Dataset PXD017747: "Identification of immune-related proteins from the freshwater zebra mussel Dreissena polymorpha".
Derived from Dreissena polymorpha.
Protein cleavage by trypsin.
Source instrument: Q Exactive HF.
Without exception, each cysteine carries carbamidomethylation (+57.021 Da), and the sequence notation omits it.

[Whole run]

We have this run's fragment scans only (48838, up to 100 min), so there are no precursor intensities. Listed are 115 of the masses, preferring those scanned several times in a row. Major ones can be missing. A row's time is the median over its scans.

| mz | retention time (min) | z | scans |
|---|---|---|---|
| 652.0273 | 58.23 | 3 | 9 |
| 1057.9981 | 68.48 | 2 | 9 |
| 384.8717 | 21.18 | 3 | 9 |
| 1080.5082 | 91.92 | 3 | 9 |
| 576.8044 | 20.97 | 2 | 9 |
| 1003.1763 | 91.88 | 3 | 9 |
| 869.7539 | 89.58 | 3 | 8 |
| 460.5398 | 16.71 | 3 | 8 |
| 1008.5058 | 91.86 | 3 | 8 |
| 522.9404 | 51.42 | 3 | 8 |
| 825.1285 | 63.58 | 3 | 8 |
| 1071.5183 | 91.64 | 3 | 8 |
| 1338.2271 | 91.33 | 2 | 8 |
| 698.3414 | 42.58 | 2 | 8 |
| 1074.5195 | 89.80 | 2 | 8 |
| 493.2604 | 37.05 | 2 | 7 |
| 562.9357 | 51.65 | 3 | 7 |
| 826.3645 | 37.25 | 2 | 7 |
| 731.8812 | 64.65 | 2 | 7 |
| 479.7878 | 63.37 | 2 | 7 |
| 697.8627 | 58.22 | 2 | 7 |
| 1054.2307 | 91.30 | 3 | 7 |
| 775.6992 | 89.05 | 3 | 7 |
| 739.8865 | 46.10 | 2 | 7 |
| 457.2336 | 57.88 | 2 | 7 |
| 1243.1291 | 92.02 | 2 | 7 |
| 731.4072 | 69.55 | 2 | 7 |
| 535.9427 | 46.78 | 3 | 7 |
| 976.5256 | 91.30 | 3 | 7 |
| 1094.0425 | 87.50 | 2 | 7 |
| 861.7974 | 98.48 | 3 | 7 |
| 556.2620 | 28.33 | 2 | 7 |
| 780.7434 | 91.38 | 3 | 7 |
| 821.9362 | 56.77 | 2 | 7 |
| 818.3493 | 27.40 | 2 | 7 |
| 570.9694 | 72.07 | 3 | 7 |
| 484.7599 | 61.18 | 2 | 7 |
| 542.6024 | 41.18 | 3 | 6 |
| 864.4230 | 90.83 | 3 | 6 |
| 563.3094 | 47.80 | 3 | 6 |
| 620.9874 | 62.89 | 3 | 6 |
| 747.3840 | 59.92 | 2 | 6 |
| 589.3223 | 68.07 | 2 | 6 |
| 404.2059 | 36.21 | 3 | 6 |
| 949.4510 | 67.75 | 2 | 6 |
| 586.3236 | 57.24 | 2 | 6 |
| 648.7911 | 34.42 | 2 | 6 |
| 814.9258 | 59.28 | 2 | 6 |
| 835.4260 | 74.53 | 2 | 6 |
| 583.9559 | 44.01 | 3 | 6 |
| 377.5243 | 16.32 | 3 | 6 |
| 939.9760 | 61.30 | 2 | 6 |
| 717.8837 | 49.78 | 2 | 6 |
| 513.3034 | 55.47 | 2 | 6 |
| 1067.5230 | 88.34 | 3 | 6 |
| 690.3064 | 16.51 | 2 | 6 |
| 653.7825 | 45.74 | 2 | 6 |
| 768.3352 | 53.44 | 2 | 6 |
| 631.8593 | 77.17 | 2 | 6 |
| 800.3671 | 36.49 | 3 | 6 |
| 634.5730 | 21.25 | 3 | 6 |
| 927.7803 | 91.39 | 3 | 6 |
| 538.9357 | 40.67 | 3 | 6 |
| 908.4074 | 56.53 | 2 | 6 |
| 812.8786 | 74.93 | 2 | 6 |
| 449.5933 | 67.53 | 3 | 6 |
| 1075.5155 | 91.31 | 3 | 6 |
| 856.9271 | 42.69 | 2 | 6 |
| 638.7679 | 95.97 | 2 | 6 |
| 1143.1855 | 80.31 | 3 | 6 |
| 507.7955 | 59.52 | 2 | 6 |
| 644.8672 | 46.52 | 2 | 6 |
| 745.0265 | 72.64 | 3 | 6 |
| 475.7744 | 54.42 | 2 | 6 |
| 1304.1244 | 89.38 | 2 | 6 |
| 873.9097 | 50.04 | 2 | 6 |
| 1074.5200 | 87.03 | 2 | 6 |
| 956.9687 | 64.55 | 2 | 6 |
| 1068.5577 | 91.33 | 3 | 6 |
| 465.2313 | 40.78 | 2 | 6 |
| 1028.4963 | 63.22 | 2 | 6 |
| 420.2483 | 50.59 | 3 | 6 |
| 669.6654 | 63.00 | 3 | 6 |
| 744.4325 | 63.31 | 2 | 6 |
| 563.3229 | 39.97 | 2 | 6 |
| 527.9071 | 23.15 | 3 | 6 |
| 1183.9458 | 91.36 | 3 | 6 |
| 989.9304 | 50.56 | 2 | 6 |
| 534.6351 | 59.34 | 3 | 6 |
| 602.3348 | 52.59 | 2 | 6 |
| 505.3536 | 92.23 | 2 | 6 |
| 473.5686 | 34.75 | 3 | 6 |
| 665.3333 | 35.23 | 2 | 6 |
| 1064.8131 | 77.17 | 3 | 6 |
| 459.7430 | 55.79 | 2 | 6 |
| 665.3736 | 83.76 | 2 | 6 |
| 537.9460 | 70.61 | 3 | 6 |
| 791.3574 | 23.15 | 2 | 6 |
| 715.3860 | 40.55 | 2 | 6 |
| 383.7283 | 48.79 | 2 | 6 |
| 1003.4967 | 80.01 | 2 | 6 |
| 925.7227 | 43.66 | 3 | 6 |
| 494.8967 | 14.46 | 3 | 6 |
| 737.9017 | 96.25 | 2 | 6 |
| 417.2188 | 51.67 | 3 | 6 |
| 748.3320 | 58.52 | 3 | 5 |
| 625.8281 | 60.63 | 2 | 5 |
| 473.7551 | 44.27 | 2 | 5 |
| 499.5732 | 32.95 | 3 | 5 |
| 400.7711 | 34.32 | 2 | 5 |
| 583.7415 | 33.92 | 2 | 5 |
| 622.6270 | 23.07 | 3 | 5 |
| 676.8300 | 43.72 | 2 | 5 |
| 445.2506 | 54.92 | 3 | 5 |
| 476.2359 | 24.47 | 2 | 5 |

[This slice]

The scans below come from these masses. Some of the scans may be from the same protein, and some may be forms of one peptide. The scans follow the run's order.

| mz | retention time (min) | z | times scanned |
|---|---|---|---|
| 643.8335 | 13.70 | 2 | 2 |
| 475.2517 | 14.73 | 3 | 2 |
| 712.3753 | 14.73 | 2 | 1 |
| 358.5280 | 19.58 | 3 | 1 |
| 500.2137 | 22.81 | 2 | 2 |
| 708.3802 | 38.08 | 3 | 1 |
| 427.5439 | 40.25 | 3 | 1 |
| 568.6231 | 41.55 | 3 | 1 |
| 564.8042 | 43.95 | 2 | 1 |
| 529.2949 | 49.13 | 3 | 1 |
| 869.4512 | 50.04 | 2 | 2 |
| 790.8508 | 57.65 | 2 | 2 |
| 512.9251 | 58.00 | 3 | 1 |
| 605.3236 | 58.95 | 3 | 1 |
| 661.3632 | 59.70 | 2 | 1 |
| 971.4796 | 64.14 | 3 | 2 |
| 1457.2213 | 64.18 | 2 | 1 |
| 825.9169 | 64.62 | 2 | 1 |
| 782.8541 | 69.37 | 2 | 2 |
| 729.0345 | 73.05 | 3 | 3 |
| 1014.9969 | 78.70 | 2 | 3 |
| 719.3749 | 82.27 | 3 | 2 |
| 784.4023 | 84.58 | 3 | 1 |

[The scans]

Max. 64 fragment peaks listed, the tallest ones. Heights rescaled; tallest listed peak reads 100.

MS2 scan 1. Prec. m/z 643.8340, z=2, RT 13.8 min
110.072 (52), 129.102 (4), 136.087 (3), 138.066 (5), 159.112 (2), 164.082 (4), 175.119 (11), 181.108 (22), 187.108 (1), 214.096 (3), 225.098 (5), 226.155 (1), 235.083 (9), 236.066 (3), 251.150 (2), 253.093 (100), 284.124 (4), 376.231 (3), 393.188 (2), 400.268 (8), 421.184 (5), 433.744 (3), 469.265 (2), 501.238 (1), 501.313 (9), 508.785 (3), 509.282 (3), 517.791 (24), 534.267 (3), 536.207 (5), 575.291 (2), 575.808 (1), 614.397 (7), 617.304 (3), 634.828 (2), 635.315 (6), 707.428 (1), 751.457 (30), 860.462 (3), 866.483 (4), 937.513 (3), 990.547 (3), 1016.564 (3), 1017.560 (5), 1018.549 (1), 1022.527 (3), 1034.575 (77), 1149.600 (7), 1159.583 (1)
Sequence: HDPADHLTPKR
Estimated confidence: 99%
Other possibilities: -
From: Reelin (DPMN_131701, A0A9D4FR46)
Interpreted peaks:
110.072 52 immonium H
129.102 4 ?
136.087 3 ?
138.066 5 ?
159.112 2 ?
164.082 4 ?
175.119 11 y_1
181.108 22 ?
187.108 1 ?
214.096 3 ?
225.098 5 a_2
226.155 1 internal PK
235.083 9 b_2-H2O
236.066 3 ?
251.150 2 internal HL
253.093 100 b_2
284.124 4 internal DPA
376.231 3 y_6++
393.188 2 a_4
400.268 8 y_3
421.184 5 b_4
433.744 3 y_7++
469.265 2 y_8++
501.238 1 ?
501.313 9 y_4
508.785 3 y_9-H2O++
509.282 3 y_9-NH3++
517.791 24 y_9++
534.267 3 internal PADHL
536.207 5 b_5
575.291 2 ?
575.808 1 ?
614.397 7 y_5
617.304 3 ?
634.828 2 parent-H2O++
635.315 6 parent-NH3++
707.428 1 ?
751.457 30 y_6
860.462 3 ?
866.483 4 y_7
937.513 3 y_8
990.547 3 ?
1016.564 3 y_9-H2O
1017.560 5 y_9-NH3
1018.549 1 ?
1022.527 3 ?
1034.575 77 y_9
1149.600 7 y_10
1159.583 1 ?

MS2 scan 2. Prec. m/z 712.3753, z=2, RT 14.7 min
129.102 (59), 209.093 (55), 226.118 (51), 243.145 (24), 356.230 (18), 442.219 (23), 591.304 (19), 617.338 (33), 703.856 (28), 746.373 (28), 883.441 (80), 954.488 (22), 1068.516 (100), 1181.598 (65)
Sequence: NKLNAHESQLNR
Estimated confidence: 99%
Other possibilities: -
From: Fibrinogen C-terminal domain-containing protein (DPMN_186126, A0A9D4DLQ6)
Interpreted peaks:
129.102 59 ?
209.093 55 ?
226.118 51 b_2-NH3
243.145 24 b_2
356.230 18 b_3
442.219 23 y_7++
591.304 19 y_10++
617.338 33 y_5
703.856 28 parent-NH3++
746.373 28 y_6
883.441 80 y_7
954.488 22 y_8
1068.516 100 y_9
1181.598 65 y_10

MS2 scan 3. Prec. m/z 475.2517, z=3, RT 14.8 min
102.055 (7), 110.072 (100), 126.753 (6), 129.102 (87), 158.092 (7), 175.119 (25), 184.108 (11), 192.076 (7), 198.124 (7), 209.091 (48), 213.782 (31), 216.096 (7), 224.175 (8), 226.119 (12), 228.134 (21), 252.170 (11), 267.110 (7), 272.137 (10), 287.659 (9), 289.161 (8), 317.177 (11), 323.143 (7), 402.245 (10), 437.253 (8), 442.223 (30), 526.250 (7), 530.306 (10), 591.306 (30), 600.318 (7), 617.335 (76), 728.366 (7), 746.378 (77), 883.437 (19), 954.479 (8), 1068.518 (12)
The same neutral mass as scan 2, in a different charge state and at about the same time. The peaks in common include scan 2's y_5, y_6, y_7, y_7++, y_8, y_9 and y_10++.
Sequence: NKLNAHESQLNR
Estimated confidence: 98%
Other possibilities: -
From: Fibrinogen C-terminal domain-containing protein (DPMN_186126, A0A9D4DLQ6)
Interpreted peaks:
102.055 7 immonium E
110.072 100 immonium H
126.753 6 ?
129.102 87 ?
158.092 7 y_1-NH3
175.119 25 y_1
184.108 11 ?
192.076 7 ?
198.124 7 ?
209.091 48 ?
213.782 31 ?
216.096 7 internal SQ
224.175 8 ?
226.119 12 b_2-NH3
228.134 21 internal LN
252.170 11 ?
267.110 7 internal HE
272.137 10 y_2-NH3
287.659 9 ?
289.161 8 y_2
317.177 11 ?
323.143 7 ?
402.245 10 y_3
437.253 8 ?
442.223 30 y_7++
526.250 7 y_9-NH3++
530.306 10 y_4
591.306 30 y_10++
600.318 7 ?
617.335 76 y_5
728.366 7 y_6-H2O
746.378 77 y_6
883.437 19 y_7
954.479 8 y_8
1068.518 12 y_9

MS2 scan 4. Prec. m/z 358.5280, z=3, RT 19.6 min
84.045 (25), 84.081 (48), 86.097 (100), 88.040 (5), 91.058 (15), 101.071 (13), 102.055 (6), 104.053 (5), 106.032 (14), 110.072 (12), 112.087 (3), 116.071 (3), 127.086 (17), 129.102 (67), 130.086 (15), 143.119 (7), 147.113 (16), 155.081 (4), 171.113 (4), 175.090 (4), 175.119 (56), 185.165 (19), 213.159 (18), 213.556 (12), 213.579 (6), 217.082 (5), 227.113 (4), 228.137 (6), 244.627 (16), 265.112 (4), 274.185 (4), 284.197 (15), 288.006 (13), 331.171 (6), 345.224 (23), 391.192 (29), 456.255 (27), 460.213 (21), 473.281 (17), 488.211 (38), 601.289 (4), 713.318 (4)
Sequence: SRDEIQAVR
Estimated confidence: 99%
Other possibilities: -
From: pyruvate dehydrogenase (acetyl-transferring) (DPMN_043277, A0A9D4HXP1)
Interpreted peaks:
84.045 25 immonium E-H2O
84.081 48 ?
86.097 100 immonium L/I
88.040 5 immonium D
91.058 15 ?
101.071 13 immonium Q
102.055 6 immonium E
104.053 5 ?
106.032 14 ?
110.072 12 ?
112.087 3 immonium R-NH3
116.071 3 ?
127.086 17 ?
129.102 67 ?
130.086 15 ?
143.119 7 ?
147.113 16 ?
155.081 4 ?
171.113 4 ?
175.090 4 ?
175.119 56 y_1
185.165 19 ?
213.159 18 ?
213.556 12 ?
213.579 6 ?
217.082 5 ?
227.113 4 b_2-NH3
228.137 6 ?
244.627 16 ?
265.112 4 ?
274.185 4 y_2
284.197 15 ?
288.006 13 ?
331.171 6 a_3
345.224 23 y_3
391.192 29 ?
456.255 27 y_4-NH3
460.213 21 a_4
473.281 17 y_4
488.211 38 b_4
601.289 4 b_5
713.318 4 ?

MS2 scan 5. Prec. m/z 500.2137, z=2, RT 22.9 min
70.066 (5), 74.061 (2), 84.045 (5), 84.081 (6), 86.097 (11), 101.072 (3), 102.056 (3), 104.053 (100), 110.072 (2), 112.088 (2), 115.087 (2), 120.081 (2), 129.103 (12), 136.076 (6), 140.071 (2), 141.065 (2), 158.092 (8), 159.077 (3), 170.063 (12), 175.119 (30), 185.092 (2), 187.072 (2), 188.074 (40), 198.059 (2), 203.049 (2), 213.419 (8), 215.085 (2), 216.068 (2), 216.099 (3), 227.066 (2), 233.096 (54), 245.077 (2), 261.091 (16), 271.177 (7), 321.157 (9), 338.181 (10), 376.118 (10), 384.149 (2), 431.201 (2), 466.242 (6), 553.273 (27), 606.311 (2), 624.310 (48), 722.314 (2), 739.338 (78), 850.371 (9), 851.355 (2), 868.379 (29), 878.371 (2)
Sequence: MEDASQYR
Estimated confidence: 99%
Other possibilities: -
From: Reelin (DPMN_131701, A0A9D4FR46)
Interpreted peaks:
70.066 5 ?
74.061 2 ?
84.045 5 immonium E-H2O
84.081 6 ?
86.097 11 ?
101.072 3 immonium Q
102.056 3 immonium E
104.053 100 immonium M
110.072 2 ?
112.088 2 immonium R-NH3
115.087 2 ?
120.081 2 ?
129.103 12 ?
136.076 6 immonium Y
140.071 2 ?
141.065 2 internal AS-H2O
158.092 8 y_1-NH3
159.077 3 internal AS
170.063 12 ?
175.119 30 y_1
185.092 2 ?
187.072 2 internal DA
188.074 40 ?
198.059 2 ?
203.049 2 ?
213.419 8 ?
215.085 2 ?
216.068 2 ?
216.099 3 internal SQ
227.066 2 internal ED-H2O
233.096 54 a_2
245.077 2 internal ED
261.091 16 b_2
271.177 7 ?
321.157 9 y_2-NH3
338.181 10 y_2
376.118 10 b_3
384.149 2 ?
431.201 2 ?
466.242 6 y_3
553.273 27 y_4
606.311 2 ?
624.310 48 y_5
722.314 2 y_6-NH3
739.338 78 y_6
850.371 9 y_7-H2O
851.355 2 y_7-NH3
868.379 29 y_7
878.371 2 ?

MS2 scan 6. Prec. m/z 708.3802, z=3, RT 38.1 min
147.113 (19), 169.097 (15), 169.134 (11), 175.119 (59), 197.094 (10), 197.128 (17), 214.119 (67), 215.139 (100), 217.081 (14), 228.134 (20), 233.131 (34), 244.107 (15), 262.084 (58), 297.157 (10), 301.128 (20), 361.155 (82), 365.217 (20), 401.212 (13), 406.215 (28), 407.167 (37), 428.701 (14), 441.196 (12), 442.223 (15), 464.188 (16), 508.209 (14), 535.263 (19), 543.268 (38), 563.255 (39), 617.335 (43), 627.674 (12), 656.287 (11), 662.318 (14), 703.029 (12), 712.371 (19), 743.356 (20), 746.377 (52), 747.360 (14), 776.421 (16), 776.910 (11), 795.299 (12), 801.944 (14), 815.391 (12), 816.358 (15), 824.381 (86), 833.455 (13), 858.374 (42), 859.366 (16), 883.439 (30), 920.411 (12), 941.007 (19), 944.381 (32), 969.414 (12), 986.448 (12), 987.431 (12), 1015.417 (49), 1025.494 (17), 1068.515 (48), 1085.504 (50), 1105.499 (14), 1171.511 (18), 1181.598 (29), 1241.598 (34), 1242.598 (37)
Against scan 2, the neutral mass is about 699.38 Da heavier. Recurring here: that scan's y_5, y_6, y_7, y_7++, y_9 and y_10. Shifted by that mass, divided by the ion's charge: scan 2's y_10++ to 941.007 (y_16++ here).
Sequence: EITDLKNKLNAHESQLNR
Estimated confidence: 99%
Other possibilities: -
From: Fibrinogen C-terminal domain-containing protein (DPMN_186126, A0A9D4DLQ6)
Interpreted peaks:
147.113 19 ?
169.097 15 ?
169.134 11 ?
175.119 59 y_1
197.094 10 ?
197.128 17 ?
214.119 67 ?
215.139 100 a_2
217.081 14 ?
228.134 20 ?
233.131 34 ?
244.107 15 ?
262.084 58 ?
297.157 10 ?
301.128 20 ?
361.155 82 ?
365.217 20 ?
401.212 13 ?
406.215 28 ?
407.167 37 ?
428.701 14 ?
441.196 12 b_4-H2O
442.223 15 y_7++
464.188 16 ?
508.209 14 ?
535.263 19 ?
543.268 38 ?
563.255 39 ?
617.335 43 y_5
627.674 12 ?
656.287 11 ?
662.318 14 ?
703.029 12 ?
712.371 19 y_12++
743.356 20 ?
746.377 52 y_6
747.360 14 ?
776.421 16 y_13++
776.910 11 ?
795.299 12 ?
801.944 14 ?
815.391 12 ?
816.358 15 ?
824.381 86 ?
833.455 13 ?
858.374 42 ?
859.366 16 ?
883.439 30 y_7
920.411 12 ?
941.007 19 y_16++
944.381 32 ?
969.414 12 ?
986.448 12 ?
987.431 12 ?
1015.417 49 ?
1025.494 17 ?
1068.515 48 y_9
1085.504 50 ?
1105.499 14 ?
1171.511 18 ?
1181.598 29 y_10
1241.598 34 ?
1242.598 37 ?
Looks chimeric with: VNM(ox)IPGHDGVVQDAEHCVK (3+, m/z 707.67): y_1 147.113, b_2 214.119, b_3 361.155, y_3 406.215, y_4 543.268, y_7 858.374, y_9 1085.504, y_11 1241.598

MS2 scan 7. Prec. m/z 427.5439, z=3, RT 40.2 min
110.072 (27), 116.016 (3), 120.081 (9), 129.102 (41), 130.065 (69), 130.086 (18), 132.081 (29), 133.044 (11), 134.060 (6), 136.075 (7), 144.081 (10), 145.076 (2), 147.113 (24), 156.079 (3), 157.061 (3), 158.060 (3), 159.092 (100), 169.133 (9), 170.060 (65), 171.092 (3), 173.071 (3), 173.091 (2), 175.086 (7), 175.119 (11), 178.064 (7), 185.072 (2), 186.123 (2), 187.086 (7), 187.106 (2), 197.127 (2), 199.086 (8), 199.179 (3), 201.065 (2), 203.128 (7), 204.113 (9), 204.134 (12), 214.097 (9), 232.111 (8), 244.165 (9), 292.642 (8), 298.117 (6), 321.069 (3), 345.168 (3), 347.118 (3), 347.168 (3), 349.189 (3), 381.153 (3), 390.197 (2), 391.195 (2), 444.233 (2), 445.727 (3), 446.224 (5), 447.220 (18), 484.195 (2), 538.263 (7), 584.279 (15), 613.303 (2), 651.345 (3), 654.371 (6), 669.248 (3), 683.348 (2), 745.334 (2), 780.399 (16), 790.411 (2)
Sequence: WWQPVHGGEGK
Estimated confidence: 99%
Other possibilities: -
From: Reelin (DPMN_131701, A0A9D4FR46)
Interpreted peaks:
110.072 27 immonium H
116.016 3 ?
120.081 9 ?
129.102 41 y_1-H2O
130.065 69 ?
130.086 18 y_1-NH3
132.081 29 ?
133.044 11 ?
134.060 6 ?
136.075 7 ?
144.081 10 ?
145.076 2 ?
147.113 24 y_1
156.079 3 ?
157.061 3 ?
158.060 3 ?
159.092 100 immonium W
169.133 9 ?
170.060 65 ?
171.092 3 ?
173.071 3 ?
173.091 2 ?
175.086 7 ?
175.119 11 ?
178.064 7 ?
185.072 2 ?
186.123 2 y_2-H2O
187.086 7 ?
187.106 2 y_2-NH3
197.127 2 ?
199.086 8 ?
199.179 3 ?
201.065 2 ?
203.128 7 ?
204.113 9 ?
204.134 12 y_2
214.097 9 ?
232.111 8 ?
244.165 9 ?
292.642 8 y_6++
298.117 6 ?
321.069 3 ?
345.168 3 a_2
347.118 3 ?
347.168 3 ?
349.189 3 ?
381.153 3 internal HGGE
390.197 2 y_4
391.195 2 ?
444.233 2 ?
445.727 3 y_9-H2O++
446.224 5 ?
447.220 18 y_5
484.195 2 b_3-NH3
538.263 7 ?
584.279 15 y_6
613.303 2 ?
651.345 3 ?
654.371 6 ?
669.248 3 ?
683.348 2 y_7
745.334 2 ?
780.399 16 y_8
790.411 2 ?

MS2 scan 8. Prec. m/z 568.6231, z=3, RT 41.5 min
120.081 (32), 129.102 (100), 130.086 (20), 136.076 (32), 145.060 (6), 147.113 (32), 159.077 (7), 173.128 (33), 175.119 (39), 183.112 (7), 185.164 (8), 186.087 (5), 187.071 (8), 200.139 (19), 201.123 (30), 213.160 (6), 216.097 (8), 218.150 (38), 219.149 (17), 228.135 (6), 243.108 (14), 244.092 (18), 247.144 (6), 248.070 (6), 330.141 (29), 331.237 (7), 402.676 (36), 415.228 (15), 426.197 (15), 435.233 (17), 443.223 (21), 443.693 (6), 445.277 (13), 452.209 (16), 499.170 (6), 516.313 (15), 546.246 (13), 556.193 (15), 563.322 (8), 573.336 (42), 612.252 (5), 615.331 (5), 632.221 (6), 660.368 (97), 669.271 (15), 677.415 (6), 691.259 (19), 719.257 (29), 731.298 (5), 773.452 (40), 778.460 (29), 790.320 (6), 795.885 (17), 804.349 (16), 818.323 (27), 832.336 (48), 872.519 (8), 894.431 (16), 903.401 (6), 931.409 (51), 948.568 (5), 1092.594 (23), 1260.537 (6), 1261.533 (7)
Sequence: ISCNHGYVLSGANIAK
Estimated confidence: 99%
Other possibilities: -
From: Fibrinogen C-terminal domain-containing protein (DPMN_186126, A0A9D4DLQ6)
Interpreted peaks:
120.081 32 ?
129.102 100 y_1-H2O
130.086 20 y_1-NH3
136.076 32 immonium Y
145.060 6 internal SG
147.113 32 y_1
159.077 7 ?
173.128 33 a_2
175.119 39 ?
183.112 7 b_2-H2O
185.164 8 internal VL-CO
186.087 5 internal AN
187.071 8 ?
200.139 19 y_2-H2O
201.123 30 b_2
213.160 6 internal VL
216.097 8 internal SGA
218.150 38 y_2
219.149 17 ?
228.135 6 internal NI
243.108 14 internal GAN
244.092 18 ?
247.144 6 ?
248.070 6 internal SC
330.141 29 internal SGAN
331.237 7 y_3
402.676 36 ?
415.228 15 ?
426.197 15 ?
435.233 17 ?
443.223 21 ?
443.693 6 ?
445.277 13 y_4
452.209 16 ?
499.170 6 internal SCNH
516.313 15 y_5
546.246 13 ?
556.193 15 ?
563.322 8 ?
573.336 42 y_6
612.252 5 b_5
615.331 5 y_12++
632.221 6 ?
660.368 97 y_7
669.271 15 b_6
677.415 6 ?
691.259 19 ?
719.257 29 ?
731.298 5 ?
773.452 40 y_8
778.460 29 ?
790.320 6 ?
795.885 17 y_15++
804.349 16 a_7
818.323 27 ?
832.336 48 b_7
872.519 8 y_9
894.431 16 ?
903.401 6 ?
931.409 51 b_8
948.568 5 ?
1092.594 23 y_11
1260.537 6 ?
1261.533 7 ?

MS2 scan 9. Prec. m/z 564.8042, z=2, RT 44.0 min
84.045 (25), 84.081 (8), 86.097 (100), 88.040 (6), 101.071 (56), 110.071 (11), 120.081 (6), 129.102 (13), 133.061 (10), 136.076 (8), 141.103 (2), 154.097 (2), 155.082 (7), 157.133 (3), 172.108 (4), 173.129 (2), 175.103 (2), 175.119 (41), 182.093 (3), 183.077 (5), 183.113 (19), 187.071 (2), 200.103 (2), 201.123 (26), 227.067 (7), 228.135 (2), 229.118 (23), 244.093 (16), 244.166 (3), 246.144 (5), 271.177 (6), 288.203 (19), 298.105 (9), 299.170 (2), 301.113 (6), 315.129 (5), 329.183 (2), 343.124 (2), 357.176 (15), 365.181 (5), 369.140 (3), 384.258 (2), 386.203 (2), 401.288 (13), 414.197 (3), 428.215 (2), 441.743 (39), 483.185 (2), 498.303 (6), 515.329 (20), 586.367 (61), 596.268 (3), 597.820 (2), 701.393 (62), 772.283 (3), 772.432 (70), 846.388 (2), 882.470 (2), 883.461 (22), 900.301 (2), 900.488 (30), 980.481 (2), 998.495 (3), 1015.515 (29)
Sequence: LDQADANIIR
Estimated confidence: 70%
Other possibilities: IDQADANIIR (25%)
From: Fibrinogen C-terminal domain-containing protein (DPMN_186126, A0A9D4DLQ6)
Interpreted peaks (first sequence):
84.045 25 immonium Q-NH3
84.081 8 ?
86.097 100 immonium L/I
88.040 6 immonium D
101.071 56 immonium Q
110.071 11 ?
120.081 6 ?
129.102 13 ?
133.061 10 ?
136.076 8 ?
141.103 2 ?
154.097 2 ?
155.082 7 ?
157.133 3 ?
172.108 4 internal QA-CO
173.129 2 ?
175.103 2 ?
175.119 41 y_1
182.093 3 ?
183.077 5 ?
183.113 19 ?
187.071 2 internal AD
200.103 2 internal QA
201.123 26 a_2
227.067 7 ?
228.135 2 internal NI
229.118 23 b_2
244.093 16 internal DQ
244.166 3 ?
246.144 5 ?
271.177 6 y_2-NH3
288.203 19 y_2
298.105 9 ?
299.170 2 internal ANI
301.113 6 internal DAN
315.129 5 internal DQA
329.183 2 a_3
343.124 2 ?
357.176 15 b_3
365.181 5 ?
369.140 3 ?
384.258 2 y_3-NH3
386.203 2 ?
401.288 13 y_3
414.197 3 internal DANI
428.215 2 b_4
441.743 39 y_8-H2O++
483.185 2 ?
498.303 6 y_4-NH3
515.329 20 y_4
586.367 61 y_5
596.268 3 b_6-H2O
597.820 2 ?
701.393 62 y_6
772.283 3 ?
772.432 70 y_7
846.388 2 ?
882.470 2 y_8-H2O
883.461 22 y_8-NH3
900.301 2 ?
900.488 30 y_8
980.481 2 ?
998.495 3 y_9-NH3
1015.515 29 y_9

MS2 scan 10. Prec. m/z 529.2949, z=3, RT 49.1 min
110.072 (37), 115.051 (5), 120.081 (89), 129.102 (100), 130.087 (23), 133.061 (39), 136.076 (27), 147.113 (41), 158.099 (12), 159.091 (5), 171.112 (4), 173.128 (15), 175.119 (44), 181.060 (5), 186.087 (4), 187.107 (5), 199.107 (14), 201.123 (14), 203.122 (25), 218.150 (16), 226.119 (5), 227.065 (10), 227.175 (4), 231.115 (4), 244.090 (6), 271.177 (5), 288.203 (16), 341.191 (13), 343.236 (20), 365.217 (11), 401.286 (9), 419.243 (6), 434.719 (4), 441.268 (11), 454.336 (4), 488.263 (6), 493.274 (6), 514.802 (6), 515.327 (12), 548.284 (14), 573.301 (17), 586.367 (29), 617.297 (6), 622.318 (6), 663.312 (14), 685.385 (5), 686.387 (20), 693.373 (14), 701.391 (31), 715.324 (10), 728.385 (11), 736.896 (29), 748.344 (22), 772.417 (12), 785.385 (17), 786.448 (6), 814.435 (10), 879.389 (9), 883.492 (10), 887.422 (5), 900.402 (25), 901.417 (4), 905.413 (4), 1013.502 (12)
Sequence: LSTRLDQADANIIR
Estimated confidence: 99%
Other possibilities: -
From: Fibrinogen C-terminal domain-containing protein (DPMN_186126, A0A9D4DLQ6)
Interpreted peaks:
110.072 37 ?
115.051 5 ?
120.081 89 ?
129.102 100 ?
130.087 23 ?
133.061 39 ?
136.076 27 ?
147.113 41 ?
158.099 12 ?
159.091 5 ?
171.112 4 ?
173.128 15 a_2
175.119 44 y_1
181.060 5 ?
186.087 4 ?
187.107 5 ?
199.107 14 ?
201.123 14 b_2
203.122 25 ?
218.150 16 ?
226.119 5 ?
227.065 10 ?
227.175 4 ?
231.115 4 ?
244.090 6 ?
271.177 5 y_2-NH3
288.203 16 y_2
341.191 13 ?
343.236 20 ?
365.217 11 ?
401.286 9 y_3
419.243 6 ?
434.719 4 ?
441.268 11 ?
454.336 4 ?
488.263 6 ?
493.274 6 ?
514.802 6 ?
515.327 12 y_4
548.284 14 ?
573.301 17 ?
586.367 29 y_5
617.297 6 ?
622.318 6 ?
663.312 14 ?
685.385 5 ?
686.387 20 b_6
693.373 14 y_12++
701.391 31 y_6
715.324 10 ?
728.385 11 y_13-NH3++
736.896 29 y_13++
748.344 22 ?
772.417 12 y_7
785.385 17 ?
786.448 6 a_7
814.435 10 b_7
879.389 9 ?
883.492 10 ?
887.422 5 ?
900.402 25 ?
901.417 4 ?
905.413 4 ?
1013.502 12 ?

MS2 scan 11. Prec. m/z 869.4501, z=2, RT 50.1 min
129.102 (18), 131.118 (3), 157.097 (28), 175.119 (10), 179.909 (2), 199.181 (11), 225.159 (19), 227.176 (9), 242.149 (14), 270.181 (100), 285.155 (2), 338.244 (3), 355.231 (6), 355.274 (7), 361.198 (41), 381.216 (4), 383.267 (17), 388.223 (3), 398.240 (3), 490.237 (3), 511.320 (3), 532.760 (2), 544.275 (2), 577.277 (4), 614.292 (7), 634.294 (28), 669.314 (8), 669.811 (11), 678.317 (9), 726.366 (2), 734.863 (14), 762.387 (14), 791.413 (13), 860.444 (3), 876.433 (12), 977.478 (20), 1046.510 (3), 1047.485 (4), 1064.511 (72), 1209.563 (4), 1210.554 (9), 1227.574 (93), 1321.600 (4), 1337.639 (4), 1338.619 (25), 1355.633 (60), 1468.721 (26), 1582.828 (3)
Sequence: GVLLQYSTNKGSEWR
Estimated confidence: 99%
Other possibilities: -
From: Reelin (DPMN_131701, A0A9D4FR46)
Interpreted peaks:
129.102 18 a_2
131.118 3 ?
157.097 28 b_2
175.119 10 y_1
179.909 2 ?
199.181 11 internal LL-CO
225.159 19 ?
227.176 9 internal LL
242.149 14 internal LQ
270.181 100 b_3
285.155 2 ?
338.244 3 ?
355.231 6 internal LLQ
355.274 7 ?
361.198 41 y_2
381.216 4 ?
383.267 17 b_4
388.223 3 ?
398.240 3 ?
490.237 3 y_3
511.320 3 b_5
532.760 2 y_9++
544.275 2 ?
577.277 4 y_4
614.292 7 y_10++
634.294 28 y_5
669.314 8 y_11-H2O++
669.811 11 y_11-NH3++
678.317 9 y_11++
726.366 2 ?
734.863 14 y_12++
762.387 14 y_6
791.413 13 ?
860.444 3 parent-H2O++
876.433 12 y_7
977.478 20 y_8
1046.510 3 y_9-H2O
1047.485 4 y_9-NH3
1064.511 72 y_9
1209.563 4 y_10-H2O
1210.554 9 y_10-NH3
1227.574 93 y_10
1321.600 4 ?
1337.639 4 ?
1338.619 25 y_11-NH3
1355.633 60 y_11
1468.721 26 y_12
1582.828 3 ?

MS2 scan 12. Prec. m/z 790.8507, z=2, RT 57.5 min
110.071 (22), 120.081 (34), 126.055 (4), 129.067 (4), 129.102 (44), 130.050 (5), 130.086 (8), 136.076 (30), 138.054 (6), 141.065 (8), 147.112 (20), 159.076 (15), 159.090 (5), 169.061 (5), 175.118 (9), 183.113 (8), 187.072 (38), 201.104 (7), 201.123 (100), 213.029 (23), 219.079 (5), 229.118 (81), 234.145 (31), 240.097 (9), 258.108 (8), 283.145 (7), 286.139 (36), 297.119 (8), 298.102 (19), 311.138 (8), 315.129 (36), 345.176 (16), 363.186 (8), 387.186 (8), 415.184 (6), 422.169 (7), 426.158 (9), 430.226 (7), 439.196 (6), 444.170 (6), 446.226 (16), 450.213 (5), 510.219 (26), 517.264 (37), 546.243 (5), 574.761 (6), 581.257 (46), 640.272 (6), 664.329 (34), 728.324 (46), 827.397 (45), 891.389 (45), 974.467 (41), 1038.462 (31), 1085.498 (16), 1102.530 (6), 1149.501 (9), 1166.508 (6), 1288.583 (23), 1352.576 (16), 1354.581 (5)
Sequence: VEGEQFYFAM(ox)ESK
Estimated confidence: 99%
Other possibilities: -
From: Uncharacterized protein (DPMN_154696, A0A9D4JAM8)
Interpreted peaks:
110.071 22 ?
120.081 34 immonium F
126.055 4 ?
129.067 4 ?
129.102 44 y_1-H2O
130.050 5 ?
130.086 8 y_1-NH3
136.076 30 immonium Y
138.054 6 ?
141.065 8 ?
147.112 20 y_1
159.076 15 internal EG-CO
159.090 5 ?
169.061 5 internal EG-H2O
175.118 9 ?
183.113 8 ?
187.072 38 internal EG
201.104 7 ?
201.123 100 a_2
213.029 23 ?
219.079 5 internal AM(ox)
229.118 81 b_2
234.145 31 y_2
240.097 9 internal EQ-H2O
258.108 8 internal EQ
283.145 7 internal FY-CO
286.139 36 b_3
297.119 8 internal GEQ-H2O
298.102 19 ?
311.138 8 internal FY
315.129 36 internal GEQ
345.176 16 y_3-H2O
363.186 8 y_3
387.186 8 a_4
415.184 6 b_4
422.169 7 ?
426.158 9 ?
430.226 7 ?
439.196 6 internal QFY
444.170 6 internal EGEQ
446.226 16 y_4-CH4SO
450.213 5 ?
510.219 26 y_4
517.264 37 ?
546.243 5 ?
574.761 6 y_9-H2O++
581.257 46 y_5
640.272 6 ?
664.329 34 y_6-CH4SO
728.324 46 y_6
827.397 45 ?
891.389 45 y_7
974.467 41 ?
1038.462 31 y_8
1085.498 16 ?
1102.530 6 ?
1149.501 9 y_9-NH3
1166.508 6 y_9
1288.583 23 y_11-CH4SO
1352.576 16 y_11
1354.581 5 ?

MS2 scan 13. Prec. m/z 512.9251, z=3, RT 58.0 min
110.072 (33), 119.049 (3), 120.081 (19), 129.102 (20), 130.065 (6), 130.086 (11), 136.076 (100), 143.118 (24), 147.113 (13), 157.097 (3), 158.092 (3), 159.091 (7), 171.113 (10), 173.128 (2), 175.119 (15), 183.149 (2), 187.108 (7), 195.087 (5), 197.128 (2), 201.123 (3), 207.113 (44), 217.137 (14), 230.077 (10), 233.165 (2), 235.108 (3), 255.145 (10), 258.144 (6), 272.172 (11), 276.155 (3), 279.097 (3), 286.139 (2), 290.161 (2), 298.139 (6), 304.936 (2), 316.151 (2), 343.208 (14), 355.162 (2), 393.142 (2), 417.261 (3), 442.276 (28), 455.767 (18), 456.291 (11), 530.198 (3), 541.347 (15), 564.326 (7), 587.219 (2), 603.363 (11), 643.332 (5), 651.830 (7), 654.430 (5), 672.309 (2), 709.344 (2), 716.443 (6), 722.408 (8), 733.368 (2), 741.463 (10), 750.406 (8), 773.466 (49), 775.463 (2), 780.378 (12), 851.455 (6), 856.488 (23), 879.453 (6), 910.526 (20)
Sequence: AYDNYHGLFIAPR
Estimated confidence: 99%
Other possibilities: -
From: C1q domain-containing protein (DPMN_087545, A0A9D4KSK7)
Interpreted peaks:
110.072 33 immonium H
119.049 3 ?
120.081 19 immonium F
129.102 20 ?
130.065 6 ?
130.086 11 ?
136.076 100 immonium Y
143.118 24 internal GL-CO
147.113 13 ?
157.097 3 ?
158.092 3 y_1-NH3
159.091 7 ?
171.113 10 internal GL
173.128 2 ?
175.119 15 y_1
183.149 2 ?
187.108 7 ?
195.087 5 internal HG
197.128 2 ?
201.123 3 ?
207.113 44 a_2
217.137 14 ?
230.077 10 internal DN
233.165 2 ?
235.108 3 b_2
255.145 10 y_2-NH3
258.144 6 ?
272.172 11 y_2
276.155 3 ?
279.097 3 internal YD
286.139 2 ?
290.161 2 ?
298.139 6 ?
304.936 2 ?
316.151 2 ?
343.208 14 y_3
355.162 2 ?
393.142 2 internal YDN
417.261 3 ?
442.276 28 ?
455.767 18 y_8++
456.291 11 y_4
530.198 3 internal DNYH
541.347 15 ?
564.326 7 ?
587.219 2 ?
603.363 11 y_5
643.332 5 ?
651.830 7 y_11++
654.430 5 ?
672.309 2 ?
709.344 2 ?
716.443 6 y_6
722.408 8 ?
733.368 2 y_12++
741.463 10 ?
750.406 8 ?
773.466 49 y_7
775.463 2 ?
780.378 12 ?
851.455 6 ?
856.488 23 ?
879.453 6 ?
910.526 20 y_8

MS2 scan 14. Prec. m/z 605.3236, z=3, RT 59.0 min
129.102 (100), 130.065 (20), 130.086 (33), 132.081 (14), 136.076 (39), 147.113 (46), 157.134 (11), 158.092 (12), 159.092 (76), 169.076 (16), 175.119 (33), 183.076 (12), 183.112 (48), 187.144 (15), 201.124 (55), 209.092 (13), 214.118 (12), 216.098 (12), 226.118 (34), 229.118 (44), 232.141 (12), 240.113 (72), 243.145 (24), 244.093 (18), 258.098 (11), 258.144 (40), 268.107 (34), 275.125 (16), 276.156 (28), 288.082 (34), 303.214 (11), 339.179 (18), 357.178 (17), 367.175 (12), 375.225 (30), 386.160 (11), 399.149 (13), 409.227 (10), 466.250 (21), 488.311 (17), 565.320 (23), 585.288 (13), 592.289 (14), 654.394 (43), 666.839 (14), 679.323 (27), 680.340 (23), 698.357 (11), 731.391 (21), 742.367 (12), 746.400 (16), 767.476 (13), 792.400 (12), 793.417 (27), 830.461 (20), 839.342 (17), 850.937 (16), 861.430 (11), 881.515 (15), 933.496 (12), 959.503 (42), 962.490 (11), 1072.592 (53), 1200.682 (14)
Sequence: LDGDVNKLEVNELVEK
Estimated confidence: 99%
Other possibilities: -
From: Fibrinogen C-terminal domain-containing protein (DPMN_186126, A0A9D4DLQ6)
Interpreted peaks:
129.102 100 y_1-H2O
130.065 20 ?
130.086 33 y_1-NH3
132.081 14 ?
136.076 39 ?
147.113 46 y_1
157.134 11 ?
158.092 12 ?
159.092 76 ?
169.076 16 ?
175.119 33 ?
183.076 12 ?
183.112 48 ?
187.144 15 ?
201.124 55 a_2
209.092 13 ?
214.118 12 ?
216.098 12 ?
226.118 34 ?
229.118 44 b_2
232.141 12 ?
240.113 72 ?
243.145 24 ?
244.093 18 ?
258.098 11 ?
258.144 40 a_3
268.107 34 ?
275.125 16 ?
276.156 28 y_2
288.082 34 internal DGD
303.214 11 ?
339.179 18 ?
357.178 17 internal NEL
367.175 12 ?
375.225 30 y_3
386.160 11 ?
399.149 13 ?
409.227 10 ?
466.250 21 ?
488.311 17 y_4
565.320 23 ?
585.288 13 ?
592.289 14 ?
654.394 43 ?
666.839 14 ?
679.323 27 ?
680.340 23 ?
698.357 11 ?
731.391 21 y_6
742.367 12 b_7
746.400 16 ?
767.476 13 ?
792.400 12 ?
793.417 27 y_14++
830.461 20 y_7
839.342 17 ?
850.937 16 y_15++
861.430 11 ?
881.515 15 ?
933.496 12 ?
959.503 42 y_8
962.490 11 ?
1072.592 53 y_9
1200.682 14 y_10

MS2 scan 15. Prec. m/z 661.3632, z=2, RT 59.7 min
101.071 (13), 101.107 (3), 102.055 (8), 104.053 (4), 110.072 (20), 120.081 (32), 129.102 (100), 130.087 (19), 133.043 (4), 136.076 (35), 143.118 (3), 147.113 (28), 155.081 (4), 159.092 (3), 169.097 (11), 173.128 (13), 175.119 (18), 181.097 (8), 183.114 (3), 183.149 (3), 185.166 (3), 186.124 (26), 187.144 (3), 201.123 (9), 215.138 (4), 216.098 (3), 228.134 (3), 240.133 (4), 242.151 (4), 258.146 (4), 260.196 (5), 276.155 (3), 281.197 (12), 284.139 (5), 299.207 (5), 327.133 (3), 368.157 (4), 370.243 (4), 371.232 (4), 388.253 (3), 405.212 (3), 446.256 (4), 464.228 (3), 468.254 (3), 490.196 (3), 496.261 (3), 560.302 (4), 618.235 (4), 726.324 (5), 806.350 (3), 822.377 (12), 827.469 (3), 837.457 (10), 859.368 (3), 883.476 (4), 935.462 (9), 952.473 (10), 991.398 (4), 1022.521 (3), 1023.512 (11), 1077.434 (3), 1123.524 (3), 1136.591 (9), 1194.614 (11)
Sequence: no reliable match

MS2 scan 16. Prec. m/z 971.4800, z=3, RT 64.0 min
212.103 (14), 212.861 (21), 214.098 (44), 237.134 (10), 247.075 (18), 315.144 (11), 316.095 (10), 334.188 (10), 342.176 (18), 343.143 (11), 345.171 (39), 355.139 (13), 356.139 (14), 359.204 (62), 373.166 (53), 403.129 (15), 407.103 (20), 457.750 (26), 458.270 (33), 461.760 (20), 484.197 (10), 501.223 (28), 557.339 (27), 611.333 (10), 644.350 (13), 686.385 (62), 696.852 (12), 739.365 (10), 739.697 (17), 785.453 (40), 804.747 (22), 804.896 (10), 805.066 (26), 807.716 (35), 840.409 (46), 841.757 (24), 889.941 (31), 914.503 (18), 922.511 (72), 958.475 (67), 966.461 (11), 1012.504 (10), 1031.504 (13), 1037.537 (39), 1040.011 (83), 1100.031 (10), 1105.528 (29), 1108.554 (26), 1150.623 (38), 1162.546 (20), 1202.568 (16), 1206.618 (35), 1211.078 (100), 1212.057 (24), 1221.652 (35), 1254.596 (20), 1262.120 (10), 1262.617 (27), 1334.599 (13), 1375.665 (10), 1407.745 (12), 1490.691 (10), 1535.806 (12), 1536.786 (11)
Sequence: WWQPVHGGEGKDQWALDHVEVVPSR
Estimated confidence: 99%
Other possibilities: -
From: Reelin (DPMN_131701, A0A9D4FR46)
Interpreted peaks:
212.103 14 ?
212.861 21 ?
214.098 44 ?
237.134 10 internal VH
247.075 18 ?
315.144 11 internal WQ
316.095 10 ?
334.188 10 internal PVH
342.176 18 y_3-NH3
343.143 11 ?
345.171 39 a_2
355.139 13 ?
356.139 14 ?
359.204 62 y_3
373.166 53 b_2
403.129 15 ?
407.103 20 ?
457.750 26 ?
458.270 33 y_4
461.760 20 y_8++
484.197 10 b_3-NH3
501.223 28 b_3
557.339 27 y_5
611.333 10 y_11++
644.350 13 ?
686.385 62 y_6
696.852 12 ?
739.365 10 ?
739.697 17 ?
785.453 40 y_7
804.747 22 ?
804.896 10 ?
805.066 26 ?
807.716 35 ?
840.409 46 ?
841.757 24 ?
889.941 31 ?
914.503 18 ?
922.511 72 y_8
958.475 67 ?
966.461 11 ?
1012.504 10 ?
1031.504 13 y_19-NH3++
1037.537 39 y_9
1040.011 83 y_19++
1100.031 10 y_20-NH3++
1105.528 29 b_19-NH3++
1108.554 26 y_20++
1150.623 38 y_10
1162.546 20 ?
1202.568 16 ?
1206.618 35 y_22++
1211.078 100 ?
1212.057 24 ?
1221.652 35 y_11
1254.596 20 ?
1262.120 10 y_23-NH3++
1262.617 27 b_11
1334.599 13 ?
1375.665 10 ?
1407.745 12 y_12
1490.691 10 ?
1535.806 12 y_13
1536.786 11 ?

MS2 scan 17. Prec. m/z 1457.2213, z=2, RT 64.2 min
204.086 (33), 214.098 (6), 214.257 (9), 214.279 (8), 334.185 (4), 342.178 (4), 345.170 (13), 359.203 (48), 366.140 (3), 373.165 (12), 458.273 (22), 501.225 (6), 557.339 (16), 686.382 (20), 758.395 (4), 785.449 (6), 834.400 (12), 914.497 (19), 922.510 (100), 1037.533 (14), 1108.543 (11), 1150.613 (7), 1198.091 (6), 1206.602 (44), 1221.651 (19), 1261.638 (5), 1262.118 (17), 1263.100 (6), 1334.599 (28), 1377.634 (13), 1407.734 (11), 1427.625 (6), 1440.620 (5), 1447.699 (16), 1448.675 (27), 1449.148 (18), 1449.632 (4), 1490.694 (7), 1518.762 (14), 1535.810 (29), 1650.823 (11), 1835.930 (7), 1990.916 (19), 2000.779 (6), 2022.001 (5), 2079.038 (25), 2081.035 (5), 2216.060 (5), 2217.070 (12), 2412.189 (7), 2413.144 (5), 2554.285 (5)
Sequence: WWQPVHGGEGKDQWALDHVEVVPSR isolated at M+1
Estimated confidence: 99%
Other possibilities: -
From: Reelin (DPMN_131701, A0A9D4FR46)
Interpreted peaks:
204.086 33 ?
214.098 6 ?
214.257 9 ?
214.279 8 ?
334.185 4 internal PVH
342.178 4 y_3-NH3
345.170 13 a_2
359.203 48 y_3
366.140 3 ?
373.165 12 b_2
458.273 22 y_4
501.225 6 b_3
557.339 16 y_5
686.382 20 y_6
758.395 4 ?
785.449 6 y_7
834.400 12 b_6
914.497 19 ?
922.510 100 y_8
1037.533 14 y_9
1108.543 11 y_20++
1150.613 7 y_10
1198.091 6 y_22-NH3++
1206.602 44 y_22++
1221.651 19 y_11
1261.638 5 y_23-H2O++
1262.118 17 y_23-NH3++
1263.100 6 ?
1334.599 28 ?
1377.634 13 b_12
1407.734 11 y_12
1427.625 6 ?
1440.620 5 ?
1447.699 16 parent-H2O++
1448.675 27 ?
1449.148 18 ?
1449.632 4 ?
1490.694 7 ?
1518.762 14 y_13-NH3
1535.810 29 y_13
1650.823 11 y_14
1835.930 7 y_16
1990.916 19 b_17
2000.779 6 ?
2022.001 5 y_18
2079.038 25 y_19
2081.035 5 ?
2216.060 5 y_20
2217.070 12 y_20 isotope
2412.189 7 y_22
2413.144 5 ?
2554.285 5 ?

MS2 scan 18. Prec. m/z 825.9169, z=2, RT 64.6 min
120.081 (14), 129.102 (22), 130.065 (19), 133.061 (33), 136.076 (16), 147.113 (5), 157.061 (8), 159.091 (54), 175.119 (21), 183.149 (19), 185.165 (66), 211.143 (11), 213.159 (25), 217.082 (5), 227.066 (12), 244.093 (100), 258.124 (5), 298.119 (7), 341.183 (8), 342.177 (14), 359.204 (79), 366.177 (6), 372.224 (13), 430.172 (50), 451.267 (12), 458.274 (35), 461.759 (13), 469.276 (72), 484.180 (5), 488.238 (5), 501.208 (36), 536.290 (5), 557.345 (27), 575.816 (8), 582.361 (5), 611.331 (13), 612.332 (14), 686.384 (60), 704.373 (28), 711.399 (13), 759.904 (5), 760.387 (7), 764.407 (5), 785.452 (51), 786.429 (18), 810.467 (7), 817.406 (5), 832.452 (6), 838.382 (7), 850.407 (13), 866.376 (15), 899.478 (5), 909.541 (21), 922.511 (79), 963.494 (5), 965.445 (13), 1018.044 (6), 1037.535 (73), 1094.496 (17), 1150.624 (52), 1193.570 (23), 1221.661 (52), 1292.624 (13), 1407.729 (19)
Compared with scan 16, this peptide measures about 1261.60 Da lighter. The peaks in common include scan 16's y_7, y_8, y_8++, y_9, y_10, y_11, y_11++ and y_12. Shifted by that mass, divided by the ion's charge: scan 16's y_22++ to 575.816 (y_10++ here).
Sequence: DQWALDHVEVVPSR
Estimated confidence: 99%
Other possibilities: -
From: Reelin (DPMN_131701, A0A9D4FR46)
Interpreted peaks:
120.081 14 ?
129.102 22 ?
130.065 19 ?
133.061 33 ?
136.076 16 ?
147.113 5 ?
157.061 8 ?
159.091 54 immonium W
175.119 21 y_1
183.149 19 ?
185.165 66 ?
211.143 11 ?
213.159 25 ?
217.082 5 ?
227.066 12 b_2-NH3
244.093 100 b_2
258.124 5 internal WA
298.119 7 ?
341.183 8 ?
342.177 14 y_3-NH3
359.204 79 y_3
366.177 6 internal LDH
372.224 13 ?
430.172 50 b_3
451.267 12 ?
458.274 35 y_4
461.759 13 y_8++
469.276 72 ?
484.180 5 b_4-NH3
488.238 5 ?
501.208 36 b_4
536.290 5 ?
557.345 27 y_5
575.816 8 y_10++
582.361 5 ?
611.331 13 y_11++
612.332 14 ?
686.384 60 y_6
704.373 28 y_12++
711.399 13 ?
759.904 5 ?
760.387 7 ?
764.407 5 ?
785.452 51 y_7
786.429 18 ?
810.467 7 ?
817.406 5 parent-NH3++
832.452 6 ?
838.382 7 a_7
850.407 13 ?
866.376 15 b_7
899.478 5 ?
909.541 21 ?
922.511 79 y_8
963.494 5 ?
965.445 13 b_8
1018.044 6 ?
1037.535 73 y_9
1094.496 17 b_9
1150.624 52 y_10
1193.570 23 b_10
1221.661 52 y_11
1292.624 13 b_11
1407.729 19 y_12
Looks chimeric with: VIEPPLYTGSKEHIVVELPPGAK (3+, m/z 825.13): y_1 147.113, b_2 213.159, y_4 372.224, y_5 469.276, y_6 582.361, y_7 711.399, y_8 810.467, y_9 909.541

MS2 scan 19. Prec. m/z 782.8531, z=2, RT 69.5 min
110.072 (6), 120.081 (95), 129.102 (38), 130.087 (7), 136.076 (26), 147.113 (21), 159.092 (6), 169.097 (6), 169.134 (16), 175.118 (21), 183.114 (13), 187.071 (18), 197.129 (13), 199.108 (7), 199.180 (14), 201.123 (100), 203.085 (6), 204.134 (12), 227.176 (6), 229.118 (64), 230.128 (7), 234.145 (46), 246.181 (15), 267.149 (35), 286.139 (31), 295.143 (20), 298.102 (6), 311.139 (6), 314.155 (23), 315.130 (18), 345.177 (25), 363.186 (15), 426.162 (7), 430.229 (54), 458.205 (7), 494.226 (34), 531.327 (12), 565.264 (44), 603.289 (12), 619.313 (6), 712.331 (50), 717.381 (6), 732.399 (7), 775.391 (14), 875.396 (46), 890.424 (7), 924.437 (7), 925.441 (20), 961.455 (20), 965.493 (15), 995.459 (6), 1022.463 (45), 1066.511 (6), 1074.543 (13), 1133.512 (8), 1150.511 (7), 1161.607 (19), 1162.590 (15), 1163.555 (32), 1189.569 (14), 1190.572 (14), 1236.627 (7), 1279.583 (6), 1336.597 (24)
Against scan 12, the neutral mass is about 16.00 Da lighter. Recurring here: scan 12's b_2, b_3, y_1, y_2 and y_3. Shifted by that mass: that scan's y_4 to 494.226, y_5 to 565.264, y_6 to 712.331, y_7 to 875.396, y_8 to 1022.463.
Sequence: VEGEQFYFAMESK
Estimated confidence: 99%
Other possibilities: -
From: Uncharacterized protein (DPMN_154696, A0A9D4JAM8)
Interpreted peaks:
110.072 6 ?
120.081 95 immonium F
129.102 38 y_1-H2O
130.087 7 y_1-NH3
136.076 26 immonium Y
147.113 21 y_1
159.092 6 ?
169.097 6 ?
169.134 16 ?
175.118 21 ?
183.114 13 ?
187.071 18 internal EG
197.129 13 ?
199.108 7 ?
199.180 14 ?
201.123 100 a_2
203.085 6 internal AM
204.134 12 ?
227.176 6 ?
229.118 64 b_2
230.128 7 ?
234.145 46 y_2
246.181 15 ?
267.149 35 ?
286.139 31 b_3
295.143 20 ?
298.102 6 ?
311.139 6 internal FY
314.155 23 ?
315.130 18 internal GEQ
345.177 25 y_3-H2O
363.186 15 y_3
426.162 7 ?
430.229 54 ?
458.205 7 internal FYF
494.226 34 y_4
531.327 12 ?
565.264 44 y_5
603.289 12 ?
619.313 6 ?
712.331 50 y_6
717.381 6 ?
732.399 7 ?
775.391 14 ?
875.396 46 y_7
890.424 7 ?
924.437 7 ?
925.441 20 ?
961.455 20 ?
965.493 15 ?
995.459 6 ?
1022.463 45 y_8
1066.511 6 ?
1074.543 13 ?
1133.512 8 ?
1150.511 7 ?
1161.607 19 ?
1162.590 15 ?
1163.555 32 ?
1189.569 14 ?
1190.572 14 ?
1236.627 7 ?
1279.583 6 ?
1336.597 24 y_11

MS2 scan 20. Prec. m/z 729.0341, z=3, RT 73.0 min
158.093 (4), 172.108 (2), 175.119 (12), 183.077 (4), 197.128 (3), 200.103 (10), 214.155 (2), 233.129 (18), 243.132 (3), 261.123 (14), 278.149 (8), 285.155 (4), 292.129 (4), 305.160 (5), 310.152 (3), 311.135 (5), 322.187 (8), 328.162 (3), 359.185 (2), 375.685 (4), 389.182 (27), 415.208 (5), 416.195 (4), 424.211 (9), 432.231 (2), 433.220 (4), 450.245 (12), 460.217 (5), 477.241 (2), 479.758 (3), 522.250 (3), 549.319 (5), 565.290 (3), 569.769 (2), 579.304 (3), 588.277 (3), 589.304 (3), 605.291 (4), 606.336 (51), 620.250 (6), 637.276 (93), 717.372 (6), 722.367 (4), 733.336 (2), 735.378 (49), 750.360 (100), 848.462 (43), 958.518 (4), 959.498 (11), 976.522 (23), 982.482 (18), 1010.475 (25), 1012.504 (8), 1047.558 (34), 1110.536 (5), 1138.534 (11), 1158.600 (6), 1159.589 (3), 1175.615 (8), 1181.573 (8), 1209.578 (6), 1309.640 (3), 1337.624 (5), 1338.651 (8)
Sequence: RMAYDLPYQAQLEGVQFR
Estimated confidence: 99%
Other possibilities: -
From: Reelin (DPMN_131701, A0A9D4FR46)
Interpreted peaks:
158.093 4 y_1-NH3
172.108 2 internal QA-CO
175.119 12 y_1
183.077 4 ?
197.128 3 ?
200.103 10 internal QA
214.155 2 ?
233.129 18 internal PY-CO
243.132 3 internal LE
261.123 14 internal PY
278.149 8 ?
285.155 4 internal GVQ
292.129 4 internal YQ
305.160 5 y_2-NH3
310.152 3 ?
311.135 5 ?
322.187 8 y_2
328.162 3 internal QAQ
359.185 2 b_3
375.685 4 b_6++
389.182 27 internal PYQ
415.208 5 b_7-H2O++
416.195 4 ?
424.211 9 b_7++
432.231 2 ?
433.220 4 y_3-NH3
450.245 12 y_3
460.217 5 internal PYQA
477.241 2 ?
479.758 3 y_8-H2O++
522.250 3 b_4
549.319 5 y_4
565.290 3 ?
569.769 2 b_9++
579.304 3 y_10-H2O++
588.277 3 internal PYQAQ
589.304 3 y_5-NH3
605.291 4 b_10++
606.336 51 y_5
620.250 6 b_5-NH3
637.276 93 b_5
717.372 6 y_6-H2O
722.367 4 a_6
733.336 2 b_6-NH3
735.378 49 y_6
750.360 100 b_6
848.462 43 y_7
958.518 4 y_8-H2O
959.498 11 y_8-NH3
976.522 23 y_8
982.482 18 a_8
1010.475 25 b_8
1012.504 8 ?
1047.558 34 y_9
1110.536 5 a_9
1138.534 11 b_9
1158.600 6 y_10-NH3
1159.589 3 ?
1175.615 8 y_10
1181.573 8 a_10
1209.578 6 b_10
1309.640 3 a_11
1337.624 5 b_11
1338.651 8 ?

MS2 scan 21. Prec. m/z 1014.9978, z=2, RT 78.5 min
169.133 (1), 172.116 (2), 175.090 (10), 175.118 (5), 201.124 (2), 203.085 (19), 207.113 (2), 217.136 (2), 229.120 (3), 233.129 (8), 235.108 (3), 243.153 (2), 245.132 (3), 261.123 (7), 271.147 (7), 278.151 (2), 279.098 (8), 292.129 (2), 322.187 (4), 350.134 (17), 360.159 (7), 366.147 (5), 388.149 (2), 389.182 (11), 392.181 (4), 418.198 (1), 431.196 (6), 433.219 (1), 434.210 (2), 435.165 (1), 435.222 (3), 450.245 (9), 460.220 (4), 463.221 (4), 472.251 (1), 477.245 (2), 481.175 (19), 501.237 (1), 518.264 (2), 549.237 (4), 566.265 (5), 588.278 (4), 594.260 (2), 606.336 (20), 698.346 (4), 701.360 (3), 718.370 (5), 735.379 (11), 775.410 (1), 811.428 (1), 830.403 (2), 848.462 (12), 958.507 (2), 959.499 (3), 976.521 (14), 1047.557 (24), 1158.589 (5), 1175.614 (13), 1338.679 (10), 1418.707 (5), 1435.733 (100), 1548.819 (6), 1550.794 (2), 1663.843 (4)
Against scan 20, the neutral mass is about 156.10 Da lighter. Recurring here: scan 20's y_2, y_3, y_5, y_6, y_7, y_8, y_9 and y_10. Shifted by that mass: scan 20's b_3 to 203.085 (b_2 here), b_4 to 366.147 (b_3 here), b_5 to 481.175 (b_4 here), b_6 to 594.260 (b_5 here).
Sequence: MAYDLPYQAQLEGVQFR
Estimated confidence: 99%
Other possibilities: -
From: Reelin (DPMN_131701, A0A9D4FR46)
Interpreted peaks:
169.133 1 ?
172.116 2 ?
175.090 10 a_2
175.118 5 y_1
201.124 2 internal DL-CO
203.085 19 b_2
207.113 2 internal AY-CO
217.136 2 ?
229.120 3 internal DL
233.129 8 internal PY-CO
235.108 3 internal AY
243.153 2 ?
245.132 3 ?
261.123 7 internal PY
271.147 7 ?
278.151 2 ?
279.098 8 internal YD
292.129 2 internal YQ
322.187 4 y_2
350.134 17 internal AYD
360.159 7 ?
366.147 5 b_3
388.149 2 ?
389.182 11 internal PYQ
392.181 4 internal YDL
418.198 1 ?
431.196 6 ?
433.219 1 y_3-NH3
434.210 2 ?
435.165 1 ?
435.222 3 ?
450.245 9 y_3
460.220 4 internal PYQA
463.221 4 internal AYDL
472.251 1 ?
477.245 2 ?
481.175 19 b_4
501.237 1 ?
518.264 2 ?
549.237 4 ?
566.265 5 a_5
588.278 4 internal PYQAQ
594.260 2 b_5
606.336 20 y_5
698.346 4 ?
701.360 3 internal PYQAQL
718.370 5 y_12++
735.379 11 y_6
775.410 1 ?
811.428 1 ?
830.403 2 ?
848.462 12 y_7
958.507 2 y_8-H2O
959.499 3 y_8-NH3
976.521 14 y_8
1047.557 24 y_9
1158.589 5 y_10-NH3
1175.614 13 y_10
1338.679 10 y_11
1418.707 5 y_12-NH3
1435.733 100 y_12
1548.819 6 y_13
1550.794 2 ?
1663.843 4 y_14

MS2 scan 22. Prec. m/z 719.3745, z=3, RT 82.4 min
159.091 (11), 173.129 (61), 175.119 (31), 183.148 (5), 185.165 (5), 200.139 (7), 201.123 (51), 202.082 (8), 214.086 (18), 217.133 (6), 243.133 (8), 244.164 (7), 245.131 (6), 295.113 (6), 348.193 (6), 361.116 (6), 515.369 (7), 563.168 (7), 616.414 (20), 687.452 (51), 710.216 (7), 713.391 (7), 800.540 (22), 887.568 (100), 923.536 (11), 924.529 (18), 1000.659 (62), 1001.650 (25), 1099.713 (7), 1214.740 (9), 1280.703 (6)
Sequence: not identified

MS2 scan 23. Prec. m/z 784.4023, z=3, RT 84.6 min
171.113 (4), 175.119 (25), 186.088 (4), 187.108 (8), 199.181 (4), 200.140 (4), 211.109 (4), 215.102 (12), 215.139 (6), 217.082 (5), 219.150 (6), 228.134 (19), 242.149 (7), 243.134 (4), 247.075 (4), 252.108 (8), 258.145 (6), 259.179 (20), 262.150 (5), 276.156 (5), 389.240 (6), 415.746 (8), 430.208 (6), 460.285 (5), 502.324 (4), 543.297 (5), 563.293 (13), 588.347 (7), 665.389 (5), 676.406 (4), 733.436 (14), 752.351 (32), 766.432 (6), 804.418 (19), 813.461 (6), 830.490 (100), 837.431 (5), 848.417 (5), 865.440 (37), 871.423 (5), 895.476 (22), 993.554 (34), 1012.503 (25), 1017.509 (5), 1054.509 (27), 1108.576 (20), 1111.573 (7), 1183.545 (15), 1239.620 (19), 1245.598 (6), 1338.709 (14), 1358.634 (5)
Sequence: NHIGCLGIFVMDYPGFQIIR isolated at M+1
Estimated confidence: 99%
Other possibilities: -
From: Phosphatidylinositol-specific phospholipase C X domain-containing protein (DPMN_137937, A0A9D4G5N2)
Interpreted peaks:
171.113 4 internal IG
175.119 25 y_1
186.088 4 ?
187.108 8 ?
199.181 4 ?
200.140 4 ?
211.109 4 ?
215.102 12 ?
215.139 6 ?
217.082 5 ?
219.150 6 ?
228.134 19 ?
242.149 7 internal QI
243.134 4 ?
247.075 4 internal MD
252.108 8 b_2
258.145 6 ?
259.179 20 ?
262.150 5 ?
276.156 5 ?
389.240 6 ?
415.746 8 y_7++
430.208 6 internal PGFQ
460.285 5 ?
502.324 4 ?
543.297 5 internal PGFQI
563.293 13 ?
588.347 7 ?
665.389 5 ?
676.406 4 ?
733.436 14 y_6
752.351 32 b_7
766.432 6 ?
804.418 19 ?
813.461 6 y_7-NH3
830.490 100 y_7
837.431 5 ?
848.417 5 b_8-NH3
865.440 37 b_8
871.423 5 ?
895.476 22 ?
993.554 34 y_8
1012.503 25 b_9
1017.509 5 ?
1054.509 27 ?
1108.576 20 y_9
1111.573 7 b_10
1183.545 15 ?
1239.620 19 y_10
1245.598 6 ?
1338.709 14 ?
1358.634 5 ?

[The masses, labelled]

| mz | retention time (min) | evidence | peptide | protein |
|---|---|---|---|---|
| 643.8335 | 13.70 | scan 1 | HDPADHLTPKR | Reelin (A0A9D4FR46) |
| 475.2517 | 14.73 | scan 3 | NKLNAHESQLNR | Fibrinogen C-terminal domain-containing protein (A0A9D4DLQ6) |
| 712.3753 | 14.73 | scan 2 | NKLNAHESQLNR | Fibrinogen C-terminal domain-containing protein (A0A9D4DLQ6) |
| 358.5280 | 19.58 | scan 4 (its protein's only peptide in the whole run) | SRDEIQAVR | pyruvate dehydrogenase (acetyl-transferring) (A0A9D4HXP1) (rests on one peptide) |
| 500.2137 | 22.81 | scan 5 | MEDASQYR | Reelin (A0A9D4FR46) |
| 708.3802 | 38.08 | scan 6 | EITDLKNKLNAHESQLNR | Fibrinogen C-terminal domain-containing protein (A0A9D4DLQ6) |
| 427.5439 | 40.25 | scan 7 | WWQPVHGGEGK | Reelin (A0A9D4FR46) |
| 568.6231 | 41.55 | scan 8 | ISCNHGYVLSGANIAK | Fibrinogen C-terminal domain-containing protein (A0A9D4DLQ6) |
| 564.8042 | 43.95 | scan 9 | LDQADANIIR (I or L uncertain) | Fibrinogen C-terminal domain-containing protein (A0A9D4DLQ6) |
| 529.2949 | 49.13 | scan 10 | LSTRLDQADANIIR | Fibrinogen C-terminal domain-containing protein (A0A9D4DLQ6) |
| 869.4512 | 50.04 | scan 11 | GVLLQYSTNKGSEWR | Reelin (A0A9D4FR46) |
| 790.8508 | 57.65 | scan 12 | VEGEQFYFAM(ox)ESK | Uncharacterized protein (A0A9D4JAM8) |
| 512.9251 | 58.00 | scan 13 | AYDNYHGLFIAPR | C1q domain-containing protein (A0A9D4KSK7) |
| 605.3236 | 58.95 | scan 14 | LDGDVNKLEVNELVEK | Fibrinogen C-terminal domain-containing protein (A0A9D4DLQ6) |
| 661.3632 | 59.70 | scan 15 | unknown | - |
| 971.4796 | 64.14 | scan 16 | WWQPVHGGEGKDQWALDHVEVVPSR | Reelin (A0A9D4FR46) |
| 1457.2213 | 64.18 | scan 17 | WWQPVHGGEGKDQWALDHVEVVPSR isolated at M+1 | Reelin (A0A9D4FR46) |
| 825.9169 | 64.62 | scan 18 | DQWALDHVEVVPSR | Reelin (A0A9D4FR46) |
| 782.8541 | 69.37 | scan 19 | VEGEQFYFAMESK | Uncharacterized protein (A0A9D4JAM8) |
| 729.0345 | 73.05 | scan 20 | RMAYDLPYQAQLEGVQFR | Reelin (A0A9D4FR46) |
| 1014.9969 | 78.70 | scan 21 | MAYDLPYQAQLEGVQFR | Reelin (A0A9D4FR46) |
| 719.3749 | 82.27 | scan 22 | unknown | - |
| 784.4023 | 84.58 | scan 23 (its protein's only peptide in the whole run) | NHIGCLGIFVMDYPGFQIIR isolated at M+1 | Phosphatidylinositol-specific phospholipase C X domain-containing protein (A0A9D4G5N2) (rests on one peptide) |

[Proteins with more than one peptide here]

- Scans 1, 5, 7, 11, 16, 17, 18, 20 and 21: 8 peptides of Reelin (DPMN_131701, A0A9D4FR46). These scans cover residues 2177-2199 and 2204-2256 of its 2271 residues.
- Scans 2, 3, 6, 8, 9, 10 and 14: 6 peptides of Fibrinogen C-terminal domain-containing protein (DPMN_186126, A0A9D4DLQ6). These scans cover residues 87-104, 200-229 and 361-376 of its 658 residues.